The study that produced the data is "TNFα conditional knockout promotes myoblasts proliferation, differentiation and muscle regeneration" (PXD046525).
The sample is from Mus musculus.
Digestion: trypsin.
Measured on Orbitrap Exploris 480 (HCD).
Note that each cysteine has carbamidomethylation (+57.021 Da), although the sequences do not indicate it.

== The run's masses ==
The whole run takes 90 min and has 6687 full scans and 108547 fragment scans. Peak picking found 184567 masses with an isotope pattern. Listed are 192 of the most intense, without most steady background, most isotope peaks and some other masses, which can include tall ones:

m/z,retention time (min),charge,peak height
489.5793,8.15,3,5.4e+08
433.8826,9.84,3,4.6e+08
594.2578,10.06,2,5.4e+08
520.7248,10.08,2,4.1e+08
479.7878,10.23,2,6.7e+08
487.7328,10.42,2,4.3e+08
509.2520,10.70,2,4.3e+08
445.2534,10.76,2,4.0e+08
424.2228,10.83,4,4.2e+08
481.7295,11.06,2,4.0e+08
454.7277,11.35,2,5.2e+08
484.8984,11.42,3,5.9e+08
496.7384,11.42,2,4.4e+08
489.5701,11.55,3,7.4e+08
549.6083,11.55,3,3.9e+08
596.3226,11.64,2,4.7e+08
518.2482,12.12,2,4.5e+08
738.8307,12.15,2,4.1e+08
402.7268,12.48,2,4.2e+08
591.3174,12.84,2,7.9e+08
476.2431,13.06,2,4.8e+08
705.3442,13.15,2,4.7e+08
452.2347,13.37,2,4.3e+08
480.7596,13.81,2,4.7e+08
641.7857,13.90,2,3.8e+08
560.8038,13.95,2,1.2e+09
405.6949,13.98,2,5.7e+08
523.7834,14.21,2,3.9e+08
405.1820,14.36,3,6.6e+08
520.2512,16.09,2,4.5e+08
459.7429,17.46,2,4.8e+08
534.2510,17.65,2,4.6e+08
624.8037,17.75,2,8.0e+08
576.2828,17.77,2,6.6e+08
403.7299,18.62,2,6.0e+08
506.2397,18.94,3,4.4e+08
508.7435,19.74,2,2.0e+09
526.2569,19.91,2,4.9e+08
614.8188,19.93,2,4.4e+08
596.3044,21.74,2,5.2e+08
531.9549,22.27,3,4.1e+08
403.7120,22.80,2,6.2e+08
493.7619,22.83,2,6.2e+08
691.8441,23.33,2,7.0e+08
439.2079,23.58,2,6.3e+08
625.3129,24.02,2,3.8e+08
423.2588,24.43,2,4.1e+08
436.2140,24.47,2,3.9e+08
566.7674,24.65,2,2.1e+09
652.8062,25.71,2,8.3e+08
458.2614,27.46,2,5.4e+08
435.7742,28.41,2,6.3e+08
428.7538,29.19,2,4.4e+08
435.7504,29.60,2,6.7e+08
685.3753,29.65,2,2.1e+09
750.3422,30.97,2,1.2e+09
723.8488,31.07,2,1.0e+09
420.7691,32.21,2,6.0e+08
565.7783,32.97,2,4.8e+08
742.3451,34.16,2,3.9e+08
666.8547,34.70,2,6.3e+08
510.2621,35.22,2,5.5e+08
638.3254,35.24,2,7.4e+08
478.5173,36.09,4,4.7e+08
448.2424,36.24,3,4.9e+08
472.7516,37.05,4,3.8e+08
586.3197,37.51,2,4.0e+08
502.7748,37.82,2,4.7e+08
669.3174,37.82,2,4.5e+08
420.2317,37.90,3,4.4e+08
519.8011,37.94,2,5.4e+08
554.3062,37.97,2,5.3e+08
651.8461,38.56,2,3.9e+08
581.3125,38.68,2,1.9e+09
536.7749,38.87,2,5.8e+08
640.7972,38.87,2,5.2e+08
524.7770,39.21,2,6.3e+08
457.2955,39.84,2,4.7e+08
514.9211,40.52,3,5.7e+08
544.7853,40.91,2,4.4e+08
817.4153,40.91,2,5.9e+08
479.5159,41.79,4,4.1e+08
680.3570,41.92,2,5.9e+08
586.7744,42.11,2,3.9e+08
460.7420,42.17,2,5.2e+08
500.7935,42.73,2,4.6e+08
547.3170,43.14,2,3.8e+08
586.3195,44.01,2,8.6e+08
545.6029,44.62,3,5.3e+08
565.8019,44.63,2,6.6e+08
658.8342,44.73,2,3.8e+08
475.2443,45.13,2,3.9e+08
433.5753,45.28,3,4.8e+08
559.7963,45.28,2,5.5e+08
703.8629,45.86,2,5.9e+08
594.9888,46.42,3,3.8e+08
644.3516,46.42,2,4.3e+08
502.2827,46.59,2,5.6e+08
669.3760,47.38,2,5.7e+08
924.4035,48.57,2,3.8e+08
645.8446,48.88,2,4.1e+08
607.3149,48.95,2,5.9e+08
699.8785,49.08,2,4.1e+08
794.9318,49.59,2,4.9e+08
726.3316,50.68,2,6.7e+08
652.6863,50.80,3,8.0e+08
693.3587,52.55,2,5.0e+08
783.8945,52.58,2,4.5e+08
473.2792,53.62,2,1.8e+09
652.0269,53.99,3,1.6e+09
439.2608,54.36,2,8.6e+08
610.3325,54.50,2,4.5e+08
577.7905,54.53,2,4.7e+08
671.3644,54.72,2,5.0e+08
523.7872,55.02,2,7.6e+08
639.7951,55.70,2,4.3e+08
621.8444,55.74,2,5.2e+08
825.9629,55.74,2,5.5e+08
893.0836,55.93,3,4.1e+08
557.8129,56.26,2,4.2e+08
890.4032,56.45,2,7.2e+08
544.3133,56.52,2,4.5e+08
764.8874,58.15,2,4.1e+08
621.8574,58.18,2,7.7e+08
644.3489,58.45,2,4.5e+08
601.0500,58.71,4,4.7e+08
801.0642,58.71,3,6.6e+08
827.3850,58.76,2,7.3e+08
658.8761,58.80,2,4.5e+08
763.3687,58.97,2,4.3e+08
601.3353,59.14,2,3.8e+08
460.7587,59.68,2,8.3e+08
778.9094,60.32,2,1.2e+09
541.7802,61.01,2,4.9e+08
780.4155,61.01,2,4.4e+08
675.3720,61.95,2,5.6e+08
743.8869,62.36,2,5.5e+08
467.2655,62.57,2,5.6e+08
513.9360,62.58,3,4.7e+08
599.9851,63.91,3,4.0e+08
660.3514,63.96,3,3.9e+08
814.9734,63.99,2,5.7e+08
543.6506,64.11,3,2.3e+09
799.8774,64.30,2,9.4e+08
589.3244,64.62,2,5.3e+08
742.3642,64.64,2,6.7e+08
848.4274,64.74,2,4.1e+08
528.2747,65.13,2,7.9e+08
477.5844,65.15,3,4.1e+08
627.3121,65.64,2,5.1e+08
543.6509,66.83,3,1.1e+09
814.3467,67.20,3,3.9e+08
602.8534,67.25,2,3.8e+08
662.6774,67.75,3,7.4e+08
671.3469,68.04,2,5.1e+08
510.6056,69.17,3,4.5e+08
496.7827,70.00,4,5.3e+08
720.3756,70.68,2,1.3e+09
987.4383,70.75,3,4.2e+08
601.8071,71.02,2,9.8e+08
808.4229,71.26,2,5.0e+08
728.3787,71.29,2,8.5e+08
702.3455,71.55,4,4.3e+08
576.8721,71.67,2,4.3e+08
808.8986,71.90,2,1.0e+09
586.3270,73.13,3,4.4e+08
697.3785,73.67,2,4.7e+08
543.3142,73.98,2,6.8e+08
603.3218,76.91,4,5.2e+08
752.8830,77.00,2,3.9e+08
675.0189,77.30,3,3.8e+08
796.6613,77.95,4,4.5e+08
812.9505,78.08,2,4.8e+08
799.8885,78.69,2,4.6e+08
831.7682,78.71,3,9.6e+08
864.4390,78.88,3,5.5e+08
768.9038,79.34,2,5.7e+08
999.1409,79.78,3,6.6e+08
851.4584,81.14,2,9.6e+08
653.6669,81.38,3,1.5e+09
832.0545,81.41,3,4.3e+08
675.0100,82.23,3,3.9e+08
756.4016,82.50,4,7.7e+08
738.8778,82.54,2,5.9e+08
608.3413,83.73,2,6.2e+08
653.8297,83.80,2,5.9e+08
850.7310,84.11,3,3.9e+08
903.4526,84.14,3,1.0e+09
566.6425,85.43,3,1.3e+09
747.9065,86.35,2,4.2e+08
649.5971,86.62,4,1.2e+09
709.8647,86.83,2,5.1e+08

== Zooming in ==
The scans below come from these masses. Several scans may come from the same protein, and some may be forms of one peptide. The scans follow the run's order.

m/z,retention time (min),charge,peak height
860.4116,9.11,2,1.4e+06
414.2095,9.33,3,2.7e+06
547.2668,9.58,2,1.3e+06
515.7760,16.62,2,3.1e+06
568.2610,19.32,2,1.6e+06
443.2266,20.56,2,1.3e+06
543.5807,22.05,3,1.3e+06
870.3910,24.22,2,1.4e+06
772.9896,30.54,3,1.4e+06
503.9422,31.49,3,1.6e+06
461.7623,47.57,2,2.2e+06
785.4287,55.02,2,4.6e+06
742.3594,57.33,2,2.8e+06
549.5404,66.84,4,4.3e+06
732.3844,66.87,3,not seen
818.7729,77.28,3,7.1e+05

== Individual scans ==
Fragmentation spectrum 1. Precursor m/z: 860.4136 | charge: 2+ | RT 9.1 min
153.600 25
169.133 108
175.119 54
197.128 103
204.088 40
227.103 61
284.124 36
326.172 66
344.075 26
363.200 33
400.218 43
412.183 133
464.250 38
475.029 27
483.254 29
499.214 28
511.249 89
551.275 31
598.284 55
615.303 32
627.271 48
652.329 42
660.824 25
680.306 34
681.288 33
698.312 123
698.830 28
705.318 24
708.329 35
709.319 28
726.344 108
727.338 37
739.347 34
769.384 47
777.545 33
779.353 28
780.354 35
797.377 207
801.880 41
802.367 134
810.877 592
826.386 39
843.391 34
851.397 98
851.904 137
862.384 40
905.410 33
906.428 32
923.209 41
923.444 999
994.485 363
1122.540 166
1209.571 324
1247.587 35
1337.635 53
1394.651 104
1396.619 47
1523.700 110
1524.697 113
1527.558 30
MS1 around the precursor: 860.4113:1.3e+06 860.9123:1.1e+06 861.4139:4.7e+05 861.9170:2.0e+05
Fragment annotation:
175.12: y1 +R
363.20: y3 +ST
464.25: y4 +T
551.28: y5 +S
652.33: y6 +T
739.35: y7 +S
826.39: y8 +S
923.44: y9 +P
994.49: y10 +A
1122.54: y11 +Q
1209.57: y12 +S
1337.64: y13 +Q
1394.65: y14 +G
1523.70: y15 +E
810.88: y16++ +P
197.13: b2 +VP
326.17: b3 +E
511.25: b5 +GQ
598.28: b6 +S
726.34: b7 +Q
797.38: b8 +A
906.43: y9-NH3
801.88: y16-H2O++
802.37: y16-NH3++
708.33: b7-H2O
709.32: b7-NH3
780.35: b8-NH3
169.13: a2
483.25: a5
769.38: a8
851.40: prec-H2O++
851.90: prec-NH3++
227.10: internal PE
284.12: internal PEG
412.18: internal PEGQ
499.21: internal PEGQS
627.27: internal PEGQSQ
1524.70: y15 isotope
Proposed sequence: VPEGQSQAPSSTSTSTR
Estimated confidence: 0.99
Other possibilities: none
From: A-kinase anchor protein 13 (Akap13, E9Q394)

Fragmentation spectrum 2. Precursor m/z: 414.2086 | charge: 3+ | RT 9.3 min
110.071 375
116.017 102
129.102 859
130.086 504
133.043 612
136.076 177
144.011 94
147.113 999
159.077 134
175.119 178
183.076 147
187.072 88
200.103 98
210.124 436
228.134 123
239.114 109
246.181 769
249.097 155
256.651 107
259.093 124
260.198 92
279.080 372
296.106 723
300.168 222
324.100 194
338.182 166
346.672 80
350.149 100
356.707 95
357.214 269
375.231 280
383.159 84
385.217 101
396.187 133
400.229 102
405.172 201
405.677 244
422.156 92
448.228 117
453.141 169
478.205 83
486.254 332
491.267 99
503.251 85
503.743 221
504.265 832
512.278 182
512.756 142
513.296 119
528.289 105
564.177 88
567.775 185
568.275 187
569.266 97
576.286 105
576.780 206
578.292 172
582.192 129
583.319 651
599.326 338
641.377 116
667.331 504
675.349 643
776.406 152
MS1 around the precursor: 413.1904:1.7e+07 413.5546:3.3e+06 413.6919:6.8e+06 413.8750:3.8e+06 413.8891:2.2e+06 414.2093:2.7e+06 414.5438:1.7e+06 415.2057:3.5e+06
Fragment annotation:
147.11: y1 +K
260.20: y2 +L
491.27: y4 +AC
578.29: y5 +S
675.35: y6 +P
338.18: y6++
776.41: y7 +T
200.10: b2 +AQ
129.10: y1-H2O
130.09: y1-NH3
448.23: y8-H2O++
512.76: y9-NH3++
576.29: y10-H2O++
576.78: y10-NH3++
183.08: b2-NH3
300.17: a3
110.07: imm. H
133.04: imm. C(cam)
Proposed sequence: AQQHTPSACLK
Estimated confidence: 0.99
Other possibilities: none
From: A-kinase anchor protein 13 (Akap13, E9Q394)

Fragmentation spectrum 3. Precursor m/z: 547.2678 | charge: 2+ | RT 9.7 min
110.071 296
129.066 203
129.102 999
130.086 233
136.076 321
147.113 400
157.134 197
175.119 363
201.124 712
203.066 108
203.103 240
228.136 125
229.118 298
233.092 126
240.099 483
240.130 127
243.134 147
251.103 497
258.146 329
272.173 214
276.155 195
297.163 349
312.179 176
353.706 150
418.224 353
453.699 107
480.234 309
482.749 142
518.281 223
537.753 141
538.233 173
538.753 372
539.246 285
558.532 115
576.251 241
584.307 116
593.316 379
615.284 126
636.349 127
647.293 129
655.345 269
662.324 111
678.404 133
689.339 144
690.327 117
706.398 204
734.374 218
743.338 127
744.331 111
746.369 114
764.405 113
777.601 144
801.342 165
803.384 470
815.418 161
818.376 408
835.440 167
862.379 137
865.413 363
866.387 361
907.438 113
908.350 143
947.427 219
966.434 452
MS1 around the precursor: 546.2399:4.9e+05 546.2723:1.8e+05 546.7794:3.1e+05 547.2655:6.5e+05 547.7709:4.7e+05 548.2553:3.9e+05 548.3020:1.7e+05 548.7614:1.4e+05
Fragment annotation:
147.11: y1 +K
276.16: y2 +E
518.28: y4 +LE
655.35: y5 +H
240.10: b2 +(pyro)-QQ
576.25: b5 +AQH
689.34: b6 +L
818.38: b7 +E
947.43: b8 +E
129.10: y1-H2O
130.09: y1-NH3
258.15: y2-H2O
482.75: y8-H2O++
801.34: b7-NH3
538.75: prec-NH3++
110.07: imm. H
Proposed sequence: (pyro)-QQAQHLEEK
Estimated confidence: 0.99
Other possibilities: none
From: A-kinase anchor protein 13 (Akap13, E9Q394)

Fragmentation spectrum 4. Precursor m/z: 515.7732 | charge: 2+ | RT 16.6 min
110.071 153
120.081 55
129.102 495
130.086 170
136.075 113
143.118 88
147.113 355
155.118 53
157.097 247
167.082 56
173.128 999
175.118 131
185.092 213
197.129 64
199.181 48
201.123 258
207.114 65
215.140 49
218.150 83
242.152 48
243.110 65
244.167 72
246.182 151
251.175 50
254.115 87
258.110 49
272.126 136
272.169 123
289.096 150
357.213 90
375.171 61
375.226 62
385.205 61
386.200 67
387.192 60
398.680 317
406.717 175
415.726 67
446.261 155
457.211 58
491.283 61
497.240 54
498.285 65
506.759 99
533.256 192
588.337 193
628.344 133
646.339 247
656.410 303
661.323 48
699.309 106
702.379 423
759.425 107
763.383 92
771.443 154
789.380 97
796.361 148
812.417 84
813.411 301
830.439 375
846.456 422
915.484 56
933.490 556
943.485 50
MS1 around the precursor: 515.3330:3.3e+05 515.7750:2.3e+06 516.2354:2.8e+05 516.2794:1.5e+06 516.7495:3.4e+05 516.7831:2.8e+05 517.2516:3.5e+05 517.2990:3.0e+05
Fragment annotation:
147.11: y1 +K
533.26: y4 +EQE
646.34: y5 +I
759.43: y6 +L
846.46: y7 +S
933.49: y8 +S
185.09: b2 +PS
272.13: b3 +S
385.21: b4 +L
129.10: y1-H2O
130.09: y1-NH3
386.20: y3-H2O
387.19: y3-NH3
915.48: y8-H2O
167.08: b2-H2O
254.12: b3-H2O
157.10: a2
357.21: a4
Proposed sequence: PSSLIEQEK
Estimated confidence: 0.99
Other possibilities: none
From: A-kinase anchor protein 13 (Akap13, E9Q394)

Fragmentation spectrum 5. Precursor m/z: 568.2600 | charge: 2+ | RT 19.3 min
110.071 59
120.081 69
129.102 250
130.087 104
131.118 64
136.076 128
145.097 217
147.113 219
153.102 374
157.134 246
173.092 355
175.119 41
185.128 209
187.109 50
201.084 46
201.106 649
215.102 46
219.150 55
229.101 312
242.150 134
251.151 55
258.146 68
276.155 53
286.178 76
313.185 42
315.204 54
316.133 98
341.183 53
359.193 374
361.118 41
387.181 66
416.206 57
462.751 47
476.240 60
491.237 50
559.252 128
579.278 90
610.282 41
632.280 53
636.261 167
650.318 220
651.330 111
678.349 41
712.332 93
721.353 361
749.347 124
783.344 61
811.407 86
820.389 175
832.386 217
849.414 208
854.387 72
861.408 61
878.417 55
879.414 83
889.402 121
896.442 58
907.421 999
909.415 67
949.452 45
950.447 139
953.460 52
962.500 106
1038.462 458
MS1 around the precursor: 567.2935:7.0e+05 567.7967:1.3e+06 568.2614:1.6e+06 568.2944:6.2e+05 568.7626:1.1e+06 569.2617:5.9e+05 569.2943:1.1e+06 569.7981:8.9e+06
Fragment annotation:
147.11: y1 +K
276.16: y2 +E
476.24: y4 +AE
636.26: y5 +C
749.35: y6 +L
820.39: y7 +A
907.42: y8 +S
1038.46: y9 +M
229.10: b2 +PM
316.13: b3 +S
129.10: y1-H2O
130.09: y1-NH3
258.15: y2-H2O
889.40: y8-H2O
201.11: a2
559.25: prec-H2O++
157.13: internal AL-CO
185.13: internal AL
361.12: internal CAE
Proposed sequence: PMSALCAEEK
Estimated confidence: 0.99
Other possibilities: none
From: A-kinase anchor protein 13 (Akap13, E9Q394)

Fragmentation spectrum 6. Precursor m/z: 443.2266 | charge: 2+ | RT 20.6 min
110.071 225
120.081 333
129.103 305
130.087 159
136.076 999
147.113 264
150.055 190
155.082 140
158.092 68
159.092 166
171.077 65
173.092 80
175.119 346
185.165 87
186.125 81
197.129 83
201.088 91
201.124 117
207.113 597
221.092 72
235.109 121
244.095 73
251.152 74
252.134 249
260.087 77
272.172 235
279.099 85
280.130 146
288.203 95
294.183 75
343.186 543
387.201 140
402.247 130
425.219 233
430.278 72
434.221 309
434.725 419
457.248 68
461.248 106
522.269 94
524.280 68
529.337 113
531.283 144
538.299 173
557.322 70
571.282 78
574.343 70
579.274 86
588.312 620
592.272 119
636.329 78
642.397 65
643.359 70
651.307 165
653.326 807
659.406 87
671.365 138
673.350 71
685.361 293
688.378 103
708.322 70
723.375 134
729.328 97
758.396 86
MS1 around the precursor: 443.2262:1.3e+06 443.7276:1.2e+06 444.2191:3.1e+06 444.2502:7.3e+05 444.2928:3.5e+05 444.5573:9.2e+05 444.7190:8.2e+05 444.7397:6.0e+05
Fragment annotation:
147.11: y1 +K
294.18: y2 +F
457.25: y3 +Y
571.28: y4 +N
592.27: b5
129.10: y1-H2O
130.09: y1-NH3
434.22: prec-H2O++
120.08: imm. F
136.08: imm. Y
Proposed sequence: NSLNYFK
Estimated confidence: 0.50
Other possibilities: EAPGVEQR, probability 0.15; QSVNYFK, probability 0.10
More than one peptide fits the precursor and some of the fragments.

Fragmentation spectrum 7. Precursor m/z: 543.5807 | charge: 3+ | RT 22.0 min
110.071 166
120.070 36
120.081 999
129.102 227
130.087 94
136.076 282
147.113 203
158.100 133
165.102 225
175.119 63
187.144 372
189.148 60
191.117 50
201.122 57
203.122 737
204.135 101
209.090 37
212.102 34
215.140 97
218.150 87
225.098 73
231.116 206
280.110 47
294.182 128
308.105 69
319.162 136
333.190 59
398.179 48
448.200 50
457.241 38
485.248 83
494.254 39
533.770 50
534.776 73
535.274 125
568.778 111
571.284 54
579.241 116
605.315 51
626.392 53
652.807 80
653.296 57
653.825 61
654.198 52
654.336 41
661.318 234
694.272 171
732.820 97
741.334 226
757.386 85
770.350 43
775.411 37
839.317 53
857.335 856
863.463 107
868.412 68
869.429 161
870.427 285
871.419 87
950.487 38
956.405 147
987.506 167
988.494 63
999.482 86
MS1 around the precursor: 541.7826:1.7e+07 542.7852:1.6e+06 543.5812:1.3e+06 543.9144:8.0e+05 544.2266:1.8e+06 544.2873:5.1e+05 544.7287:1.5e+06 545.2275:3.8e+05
Fragment annotation:
147.11: y1 +K
294.18: y2 +F
457.24: y3 +Y
571.28: y4 +N
757.39: y6 +SV
999.48: y8 +NQ
568.78: y9++ +H
661.32: y11++ +GQ
741.33: y12++ +C
308.11: b2 +FC
129.10: y1-H2O
130.09: y1-NH3
868.41: y7-NH3
652.81: y11-NH3++
732.82: b12-H2O++
280.11: a2
110.07: imm. H
120.08: imm. F
136.08: imm. Y
Proposed sequence: FCGQHNQSVNYFK
Estimated confidence: 0.99
Other possibilities: none
From: A-kinase anchor protein 13 (Akap13, E9Q394)

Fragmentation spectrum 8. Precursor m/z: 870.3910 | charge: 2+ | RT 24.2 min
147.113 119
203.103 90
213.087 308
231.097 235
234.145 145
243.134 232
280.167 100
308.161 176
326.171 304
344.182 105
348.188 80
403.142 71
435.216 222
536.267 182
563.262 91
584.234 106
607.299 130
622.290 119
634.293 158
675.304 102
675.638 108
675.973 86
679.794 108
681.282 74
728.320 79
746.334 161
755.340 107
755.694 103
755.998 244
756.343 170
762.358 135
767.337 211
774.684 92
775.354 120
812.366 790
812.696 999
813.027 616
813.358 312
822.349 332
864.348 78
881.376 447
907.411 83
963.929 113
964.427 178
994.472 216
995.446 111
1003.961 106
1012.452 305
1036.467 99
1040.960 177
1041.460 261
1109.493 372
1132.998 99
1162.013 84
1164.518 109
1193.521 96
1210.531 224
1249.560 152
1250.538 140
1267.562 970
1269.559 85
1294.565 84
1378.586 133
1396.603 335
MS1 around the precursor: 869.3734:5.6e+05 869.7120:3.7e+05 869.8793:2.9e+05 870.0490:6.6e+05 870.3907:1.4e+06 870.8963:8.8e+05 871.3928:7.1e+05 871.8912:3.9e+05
Fragment annotation:
147.11: y1 +K
234.15: y2 +S
348.19: y3 +N
435.22: y4 +S
536.27: y5 +T
607.30: y6 +A
767.34: y7 +C
881.38: y8 +N
994.47: y9 +L
1109.49: y10 +D
1210.53: y11 +T
1267.56: y12 +G
634.29: y12++
1396.60: y13 +E
755.34: y14++ +L
231.10: b2 +ET
344.18: b3 +L
746.33: b7
864.35: y8-NH3
1193.52: y11-NH3
1249.56: y12-H2O
1250.54: y12-NH3
1378.59: y13-H2O
213.09: b2-H2O
326.17: b3-H2O
728.32: b7-H2O
203.10: a2
243.13: internal LE
Proposed sequence: ETLEGTDLNCATSNSK
Estimated confidence: 0.99
Other possibilities: none
From: A-kinase anchor protein 13 (Akap13, E9Q394)

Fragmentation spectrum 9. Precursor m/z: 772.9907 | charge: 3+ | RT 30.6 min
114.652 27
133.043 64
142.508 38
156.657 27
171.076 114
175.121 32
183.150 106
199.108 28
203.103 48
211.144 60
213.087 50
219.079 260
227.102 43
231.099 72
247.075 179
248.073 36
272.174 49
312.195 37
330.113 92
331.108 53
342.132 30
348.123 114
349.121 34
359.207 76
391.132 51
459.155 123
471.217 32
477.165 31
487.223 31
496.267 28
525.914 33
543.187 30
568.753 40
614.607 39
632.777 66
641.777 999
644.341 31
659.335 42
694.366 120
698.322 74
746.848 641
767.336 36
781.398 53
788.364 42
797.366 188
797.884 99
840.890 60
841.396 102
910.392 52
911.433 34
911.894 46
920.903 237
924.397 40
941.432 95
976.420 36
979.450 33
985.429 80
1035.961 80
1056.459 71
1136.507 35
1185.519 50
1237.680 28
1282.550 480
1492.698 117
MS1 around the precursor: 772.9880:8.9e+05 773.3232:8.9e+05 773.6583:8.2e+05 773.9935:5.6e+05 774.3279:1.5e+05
Fragment annotation:
175.12: y1 +R
272.17: y2 +P
359.21: y3 +S
496.27: y4 +H
694.37: y6 +PT
781.40: y7 +S
941.43: y8 +C
471.22: y8++
1056.46: y9 +D
1282.55: y11 +PE
641.78: y11++
698.32: y12++ +L
1492.70: y13 +P
746.85: y13++
797.37: y14++ +T
840.89: y15++ +S
920.90: y16++ +C
985.43: y17++ +E
1035.96: y18++ +T
247.08: b2 +DM
348.12: b3 +T
477.17: b4 +E
924.40: y8-NH3
632.78: y11-H2O++
788.36: y14-H2O++
911.89: y16-H2O++
976.42: y17-H2O++
330.11: b3-H2O
459.16: b4-H2O
219.08: a2
183.15: internal PL-CO
199.11: internal TP
203.10: internal TE-CO
211.14: internal PL
213.09: internal TE-H2O
227.10: internal PE
231.10: internal TE
248.07: internal CS
312.20: internal TPL
331.11: internal CST-H2O
342.13: internal PED
349.12: internal CST
391.13: internal TEC
133.04: imm. C(cam)
841.40: y15++ isotope
Proposed sequence: DMTECSTPLPEDCSPTHSPR
Estimated confidence: 0.99
Other possibilities: none
From: A-kinase anchor protein 13 (Akap13, E9Q394)

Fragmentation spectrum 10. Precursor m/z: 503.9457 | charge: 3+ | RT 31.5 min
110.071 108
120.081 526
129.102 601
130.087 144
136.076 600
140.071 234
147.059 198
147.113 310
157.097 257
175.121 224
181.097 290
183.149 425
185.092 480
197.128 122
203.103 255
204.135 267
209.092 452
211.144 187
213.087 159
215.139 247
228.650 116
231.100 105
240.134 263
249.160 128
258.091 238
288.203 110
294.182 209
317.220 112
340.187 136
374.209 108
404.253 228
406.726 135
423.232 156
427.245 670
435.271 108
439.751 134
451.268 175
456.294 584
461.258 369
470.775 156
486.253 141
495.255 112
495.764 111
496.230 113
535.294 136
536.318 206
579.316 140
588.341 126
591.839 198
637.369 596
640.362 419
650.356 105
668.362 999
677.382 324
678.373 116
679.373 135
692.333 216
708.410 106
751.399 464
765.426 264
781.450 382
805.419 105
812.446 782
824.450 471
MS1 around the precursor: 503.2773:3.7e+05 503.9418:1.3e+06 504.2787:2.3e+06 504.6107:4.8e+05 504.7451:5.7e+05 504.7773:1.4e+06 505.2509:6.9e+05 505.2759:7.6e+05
Fragment annotation:
175.12: y1 +R
456.29: y4 +PLA
228.65: y4++
812.45: y7 +PMQ
406.73: y7++
470.78: y8++ +K
535.29: y9++ +E
591.84: y10++ +I
640.36: y11++ +P
427.25: y11+++
231.10: b2 +ET
668.36: b12++
213.09: b2-H2O
203.10: a2
340.19: internal PIE
Proposed sequence: ETPIEKPMQPLAR
Estimated confidence: 0.90
Other possibilities: none
From: A-kinase anchor protein 13 (Akap13, E9Q394)

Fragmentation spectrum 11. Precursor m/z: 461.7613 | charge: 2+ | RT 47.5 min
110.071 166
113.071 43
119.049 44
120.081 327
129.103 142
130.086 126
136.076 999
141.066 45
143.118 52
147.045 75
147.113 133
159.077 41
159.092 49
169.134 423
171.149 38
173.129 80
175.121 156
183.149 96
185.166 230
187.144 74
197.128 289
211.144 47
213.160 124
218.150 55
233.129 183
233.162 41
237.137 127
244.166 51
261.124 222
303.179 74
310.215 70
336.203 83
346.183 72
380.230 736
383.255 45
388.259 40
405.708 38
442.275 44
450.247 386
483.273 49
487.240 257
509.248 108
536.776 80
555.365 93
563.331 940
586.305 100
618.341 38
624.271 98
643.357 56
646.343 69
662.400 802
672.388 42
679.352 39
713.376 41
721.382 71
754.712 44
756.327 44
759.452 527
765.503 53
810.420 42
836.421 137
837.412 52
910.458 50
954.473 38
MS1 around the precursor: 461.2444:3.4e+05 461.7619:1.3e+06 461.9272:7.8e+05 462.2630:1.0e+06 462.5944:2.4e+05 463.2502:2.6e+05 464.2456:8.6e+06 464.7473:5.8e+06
Fragment annotation:
175.12: y1 +R
303.18: y2 +Q
450.25: y3 +F
563.33: y4 +L
662.40: y5 +V
759.45: y6 +P
380.23: y6++
261.12: b2 +YP
233.13: a2
169.13: internal PV-CO
185.17: internal VL-CO
197.13: internal PV
213.16: internal VL
310.22: internal PVL
120.08: imm. F
136.08: imm. Y
Proposed sequence: YPVLFQR
Estimated confidence: 0.99
Other possibilities: none
From: A-kinase anchor protein 13 (Akap13, E9Q394)

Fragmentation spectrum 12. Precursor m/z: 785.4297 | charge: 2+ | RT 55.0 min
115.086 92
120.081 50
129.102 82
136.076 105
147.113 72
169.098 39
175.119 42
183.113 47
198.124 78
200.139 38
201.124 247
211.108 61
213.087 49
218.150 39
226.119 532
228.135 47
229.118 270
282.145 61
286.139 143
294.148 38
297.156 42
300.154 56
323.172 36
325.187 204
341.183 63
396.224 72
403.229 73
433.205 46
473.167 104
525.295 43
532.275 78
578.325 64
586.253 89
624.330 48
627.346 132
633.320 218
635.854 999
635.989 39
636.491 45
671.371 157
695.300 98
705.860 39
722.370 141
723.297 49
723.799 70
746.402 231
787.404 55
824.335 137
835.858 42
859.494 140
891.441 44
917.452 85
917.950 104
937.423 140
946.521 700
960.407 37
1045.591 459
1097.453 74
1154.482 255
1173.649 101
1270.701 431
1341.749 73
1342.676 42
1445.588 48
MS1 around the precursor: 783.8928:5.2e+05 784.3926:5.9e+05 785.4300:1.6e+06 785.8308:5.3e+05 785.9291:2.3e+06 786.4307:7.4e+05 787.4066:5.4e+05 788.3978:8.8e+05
Fragment annotation:
147.11: y1 +K
218.15: y2 +A
403.23: y5 +GGA
532.28: y6 +E
633.32: y7 +T
746.40: y8 +L
859.49: y9 +L
946.52: y10 +S
1045.59: y11 +V
1173.65: y12 +Q
1270.70: y13 +P
635.85: y13++
1341.75: y14 +A
671.37: y14++
229.12: b2 +EV
300.15: b3 +A
624.33: b6 +PQV
129.10: y1-H2O
200.14: y2-H2O
578.33: y12-H2O++
627.35: y13-NH3++
211.11: b2-H2O
282.15: b3-H2O
201.12: a2
169.10: internal AP
198.12: internal PQ-CO
226.12: internal PQ
228.14: internal QV
297.16: internal APQ
325.19: internal PQV
396.22: internal VAPQ
Proposed sequence: EVAPQVSLLTEGGAAK
Estimated confidence: 0.99
Other possibilities: none
From: A-kinase anchor protein 13 (Akap13, E9Q394)

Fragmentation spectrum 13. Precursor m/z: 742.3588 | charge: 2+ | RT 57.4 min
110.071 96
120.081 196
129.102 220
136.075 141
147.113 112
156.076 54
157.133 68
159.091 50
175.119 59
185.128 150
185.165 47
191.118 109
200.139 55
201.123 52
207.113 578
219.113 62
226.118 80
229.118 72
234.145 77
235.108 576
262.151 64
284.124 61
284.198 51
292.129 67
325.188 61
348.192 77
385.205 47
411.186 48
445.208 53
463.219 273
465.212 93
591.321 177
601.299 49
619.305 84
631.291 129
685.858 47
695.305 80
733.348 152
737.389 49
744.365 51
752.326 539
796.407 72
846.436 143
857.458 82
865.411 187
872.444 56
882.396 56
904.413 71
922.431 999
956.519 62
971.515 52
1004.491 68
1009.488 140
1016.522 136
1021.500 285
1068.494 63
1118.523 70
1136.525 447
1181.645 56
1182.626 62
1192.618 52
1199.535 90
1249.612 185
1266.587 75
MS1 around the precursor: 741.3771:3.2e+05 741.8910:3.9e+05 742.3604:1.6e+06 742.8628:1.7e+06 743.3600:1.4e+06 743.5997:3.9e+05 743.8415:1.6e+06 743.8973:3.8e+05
Fragment annotation:
147.11: y1 +K
234.15: y2 +S
465.21: y4 +CA
695.31: y6 +TE
752.33: y7 +G
865.41: y8 +L
922.43: y9 +G
1021.50: y10 +V
1136.53: y11 +D
1249.61: y12 +I
235.11: b2 +SF
348.19: b3 +I
463.22: b4 +D
619.31: b6 +VG
129.10: y1-H2O
904.41: y9-H2O
1118.52: y11-H2O
445.21: b4-H2O
601.30: b6-H2O
872.44: b9-H2O
207.11: a2
733.35: prec-H2O++
201.12: internal ID-CO
229.12: internal ID
120.08: imm. F
Proposed sequence: SFIDVGLGTECASK
Estimated confidence: 0.99
Other possibilities: none
From: A-kinase anchor protein 13 (Akap13, E9Q394)

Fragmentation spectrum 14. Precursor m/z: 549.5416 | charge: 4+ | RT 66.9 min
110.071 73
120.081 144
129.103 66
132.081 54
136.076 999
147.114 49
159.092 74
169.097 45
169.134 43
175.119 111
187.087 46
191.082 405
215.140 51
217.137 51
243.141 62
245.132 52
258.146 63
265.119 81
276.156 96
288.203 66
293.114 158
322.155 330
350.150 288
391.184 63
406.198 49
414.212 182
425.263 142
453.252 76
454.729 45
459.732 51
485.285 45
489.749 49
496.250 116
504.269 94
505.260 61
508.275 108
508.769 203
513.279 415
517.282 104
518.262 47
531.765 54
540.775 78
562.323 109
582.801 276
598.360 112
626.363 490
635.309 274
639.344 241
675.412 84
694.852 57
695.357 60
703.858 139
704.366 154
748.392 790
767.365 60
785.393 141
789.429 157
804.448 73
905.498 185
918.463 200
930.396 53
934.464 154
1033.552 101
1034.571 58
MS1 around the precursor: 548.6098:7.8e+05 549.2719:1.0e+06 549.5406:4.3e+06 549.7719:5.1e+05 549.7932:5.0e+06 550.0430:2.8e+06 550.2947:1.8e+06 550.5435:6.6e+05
Fragment annotation:
175.12: y1 +R
288.20: y2 +I
425.26: y3 +H
562.32: y4 +H
675.41: y5 +L
804.45: y6 +E
905.50: y7 +T
453.25: y7++
1033.55: y8 +Q
517.28: y8++
582.80: y9++ +M
639.34: y10++ +L
703.86: y11++ +E
785.39: y12++ +Y
414.21: b3 +RQE
513.28: b4 +V
626.36: b5 +I
789.43: b6 +Y
918.46: b7 +E
508.28: y8-H2O++
508.77: y8-NH3++
694.85: y11-H2O++
695.36: y11-NH3++
496.25: b4-NH3
485.29: a4
217.14: internal LM-CO
245.13: internal LM
265.12: internal YE-CO
293.11: internal YE
406.20: internal IYE
110.07: imm. H
136.08: imm. Y
704.37: y11++ isotope
Proposed sequence: RQEVIYELMQTELHHIR
Estimated confidence: 0.99
Other possibilities: none
From: A-kinase anchor protein 13 (Akap13, E9Q394)
Looks chimeric with: YWLMLDEK, charge 2, m/z 549.27; its peaks: y1 147.11, y2 276.16, b2 350.15, y3 391.18, y4 504.27, y5 635.31, y6 748.39

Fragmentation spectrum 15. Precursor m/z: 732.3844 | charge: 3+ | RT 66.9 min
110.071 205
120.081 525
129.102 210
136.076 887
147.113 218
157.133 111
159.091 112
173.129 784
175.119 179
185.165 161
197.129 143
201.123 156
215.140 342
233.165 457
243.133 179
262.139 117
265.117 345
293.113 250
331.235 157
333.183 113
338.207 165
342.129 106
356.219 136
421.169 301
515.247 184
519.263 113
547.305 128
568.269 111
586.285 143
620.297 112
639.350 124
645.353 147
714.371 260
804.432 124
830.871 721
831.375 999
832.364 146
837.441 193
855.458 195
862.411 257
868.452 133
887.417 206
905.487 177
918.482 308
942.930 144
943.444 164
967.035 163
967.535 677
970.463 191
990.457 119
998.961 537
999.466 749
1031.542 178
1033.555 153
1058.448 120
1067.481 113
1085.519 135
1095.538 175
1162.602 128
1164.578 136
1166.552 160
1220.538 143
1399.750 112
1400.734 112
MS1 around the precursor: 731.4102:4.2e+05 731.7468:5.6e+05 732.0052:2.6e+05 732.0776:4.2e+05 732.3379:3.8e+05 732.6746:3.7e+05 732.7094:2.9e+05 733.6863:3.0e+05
The same neutral mass as scan 14, in a different charge state and at about the same time. Recurring here: that scan's b7, y1, y6, y7, y8 and y10++.
Fragment annotation:
175.12: y1 +R
338.21: y5++
804.43: y6 +E
905.49: y7 +T
1033.56: y8 +Q
1164.58: y9 +M
639.35: y10++ +L
918.48: b7
1031.54: b8 +L
1162.60: b9 +M
110.07: imm. H
136.08: imm. Y
Proposed sequence: RQEVIYELMQTELHHIR
Estimated confidence: 0.90
Other possibilities: none
From: A-kinase anchor protein 13 (Akap13, E9Q394)

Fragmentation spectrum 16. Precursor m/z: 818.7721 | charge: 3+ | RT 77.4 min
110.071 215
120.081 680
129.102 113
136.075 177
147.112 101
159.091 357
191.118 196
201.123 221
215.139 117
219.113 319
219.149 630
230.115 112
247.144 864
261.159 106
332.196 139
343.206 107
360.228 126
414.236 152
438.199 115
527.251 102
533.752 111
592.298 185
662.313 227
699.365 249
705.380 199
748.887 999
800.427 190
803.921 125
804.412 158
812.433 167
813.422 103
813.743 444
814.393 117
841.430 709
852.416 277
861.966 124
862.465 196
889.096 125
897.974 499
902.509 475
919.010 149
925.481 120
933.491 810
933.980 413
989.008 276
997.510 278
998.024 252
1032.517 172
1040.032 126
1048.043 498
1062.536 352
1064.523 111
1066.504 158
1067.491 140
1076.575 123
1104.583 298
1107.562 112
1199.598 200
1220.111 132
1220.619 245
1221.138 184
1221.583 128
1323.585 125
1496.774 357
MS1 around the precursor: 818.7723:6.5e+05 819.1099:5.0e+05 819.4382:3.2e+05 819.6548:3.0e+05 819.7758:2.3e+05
Fragment annotation:
902.51: y8
1062.54: y9 +C
1199.60: y10 +H
1496.77: y13 +PSL
748.89: y13++
841.43: y15++ +GQ
897.97: y16++ +L
933.49: y17++ +A
997.51: y18++ +Q
1048.04: y19++ +T
1104.58: y20++ +L
247.14: b2 +VF
360.23: b3 +L
803.92: y14-H2O++
804.41: y14-NH3++
989.01: y18-NH3++
219.15: a2
201.12: internal SL
215.14: internal LT
230.12: internal TQ
261.16: internal FL
414.24: internal LTQA
110.07: imm. H
120.08: imm. F
136.08: imm. Y
Proposed sequence: VFLTQALGQPSLHCPYTVGLPR
Estimated confidence: 0.90
Other possibilities: none
From: Integrator complex assembly factor BRAT1 (Brat1, Q8C3R1)

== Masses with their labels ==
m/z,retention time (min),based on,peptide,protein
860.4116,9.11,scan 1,VPEGQSQAPSSTSTSTR,Akap13
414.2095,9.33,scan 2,AQQHTPSACLK,Akap13
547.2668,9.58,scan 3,(pyro)-QQAQHLEEK,Akap13
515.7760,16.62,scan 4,PSSLIEQEK,Akap13
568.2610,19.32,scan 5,PMSALCAEEK,Akap13
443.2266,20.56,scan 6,NSLNYFK (only a guess),-
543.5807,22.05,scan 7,FCGQHNQSVNYFK,Akap13
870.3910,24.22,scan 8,ETLEGTDLNCATSNSK,Akap13
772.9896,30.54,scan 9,DMTECSTPLPEDCSPTHSPR,Akap13
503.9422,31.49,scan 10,ETPIEKPMQPLAR,Akap13
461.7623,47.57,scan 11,YPVLFQR,Akap13
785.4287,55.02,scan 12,EVAPQVSLLTEGGAAK,Akap13
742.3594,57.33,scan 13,SFIDVGLGTECASK,Akap13
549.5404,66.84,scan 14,RQEVIYELMQTELHHIR,Akap13
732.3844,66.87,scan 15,RQEVIYELMQTELHHIR,Akap13
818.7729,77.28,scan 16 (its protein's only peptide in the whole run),VFLTQALGQPSLHCPYTVGLPR,Brat1 (rests on one peptide)

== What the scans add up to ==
- Scans 1, 2, 3, 4, 5, 7, 8, 9, 10, 11, 12, 13, 14 and 15: 13 peptides of A-kinase anchor protein 13 (Akap13, E9Q394). These scans cover residues 955-975, 983-998, 1139-1167, 1382-1395, 1958-1974, 2063-2075, 2116-2122, 2348-2367, 2529-2537, 2554-2562 and 2719-2735 of its 2776 residues.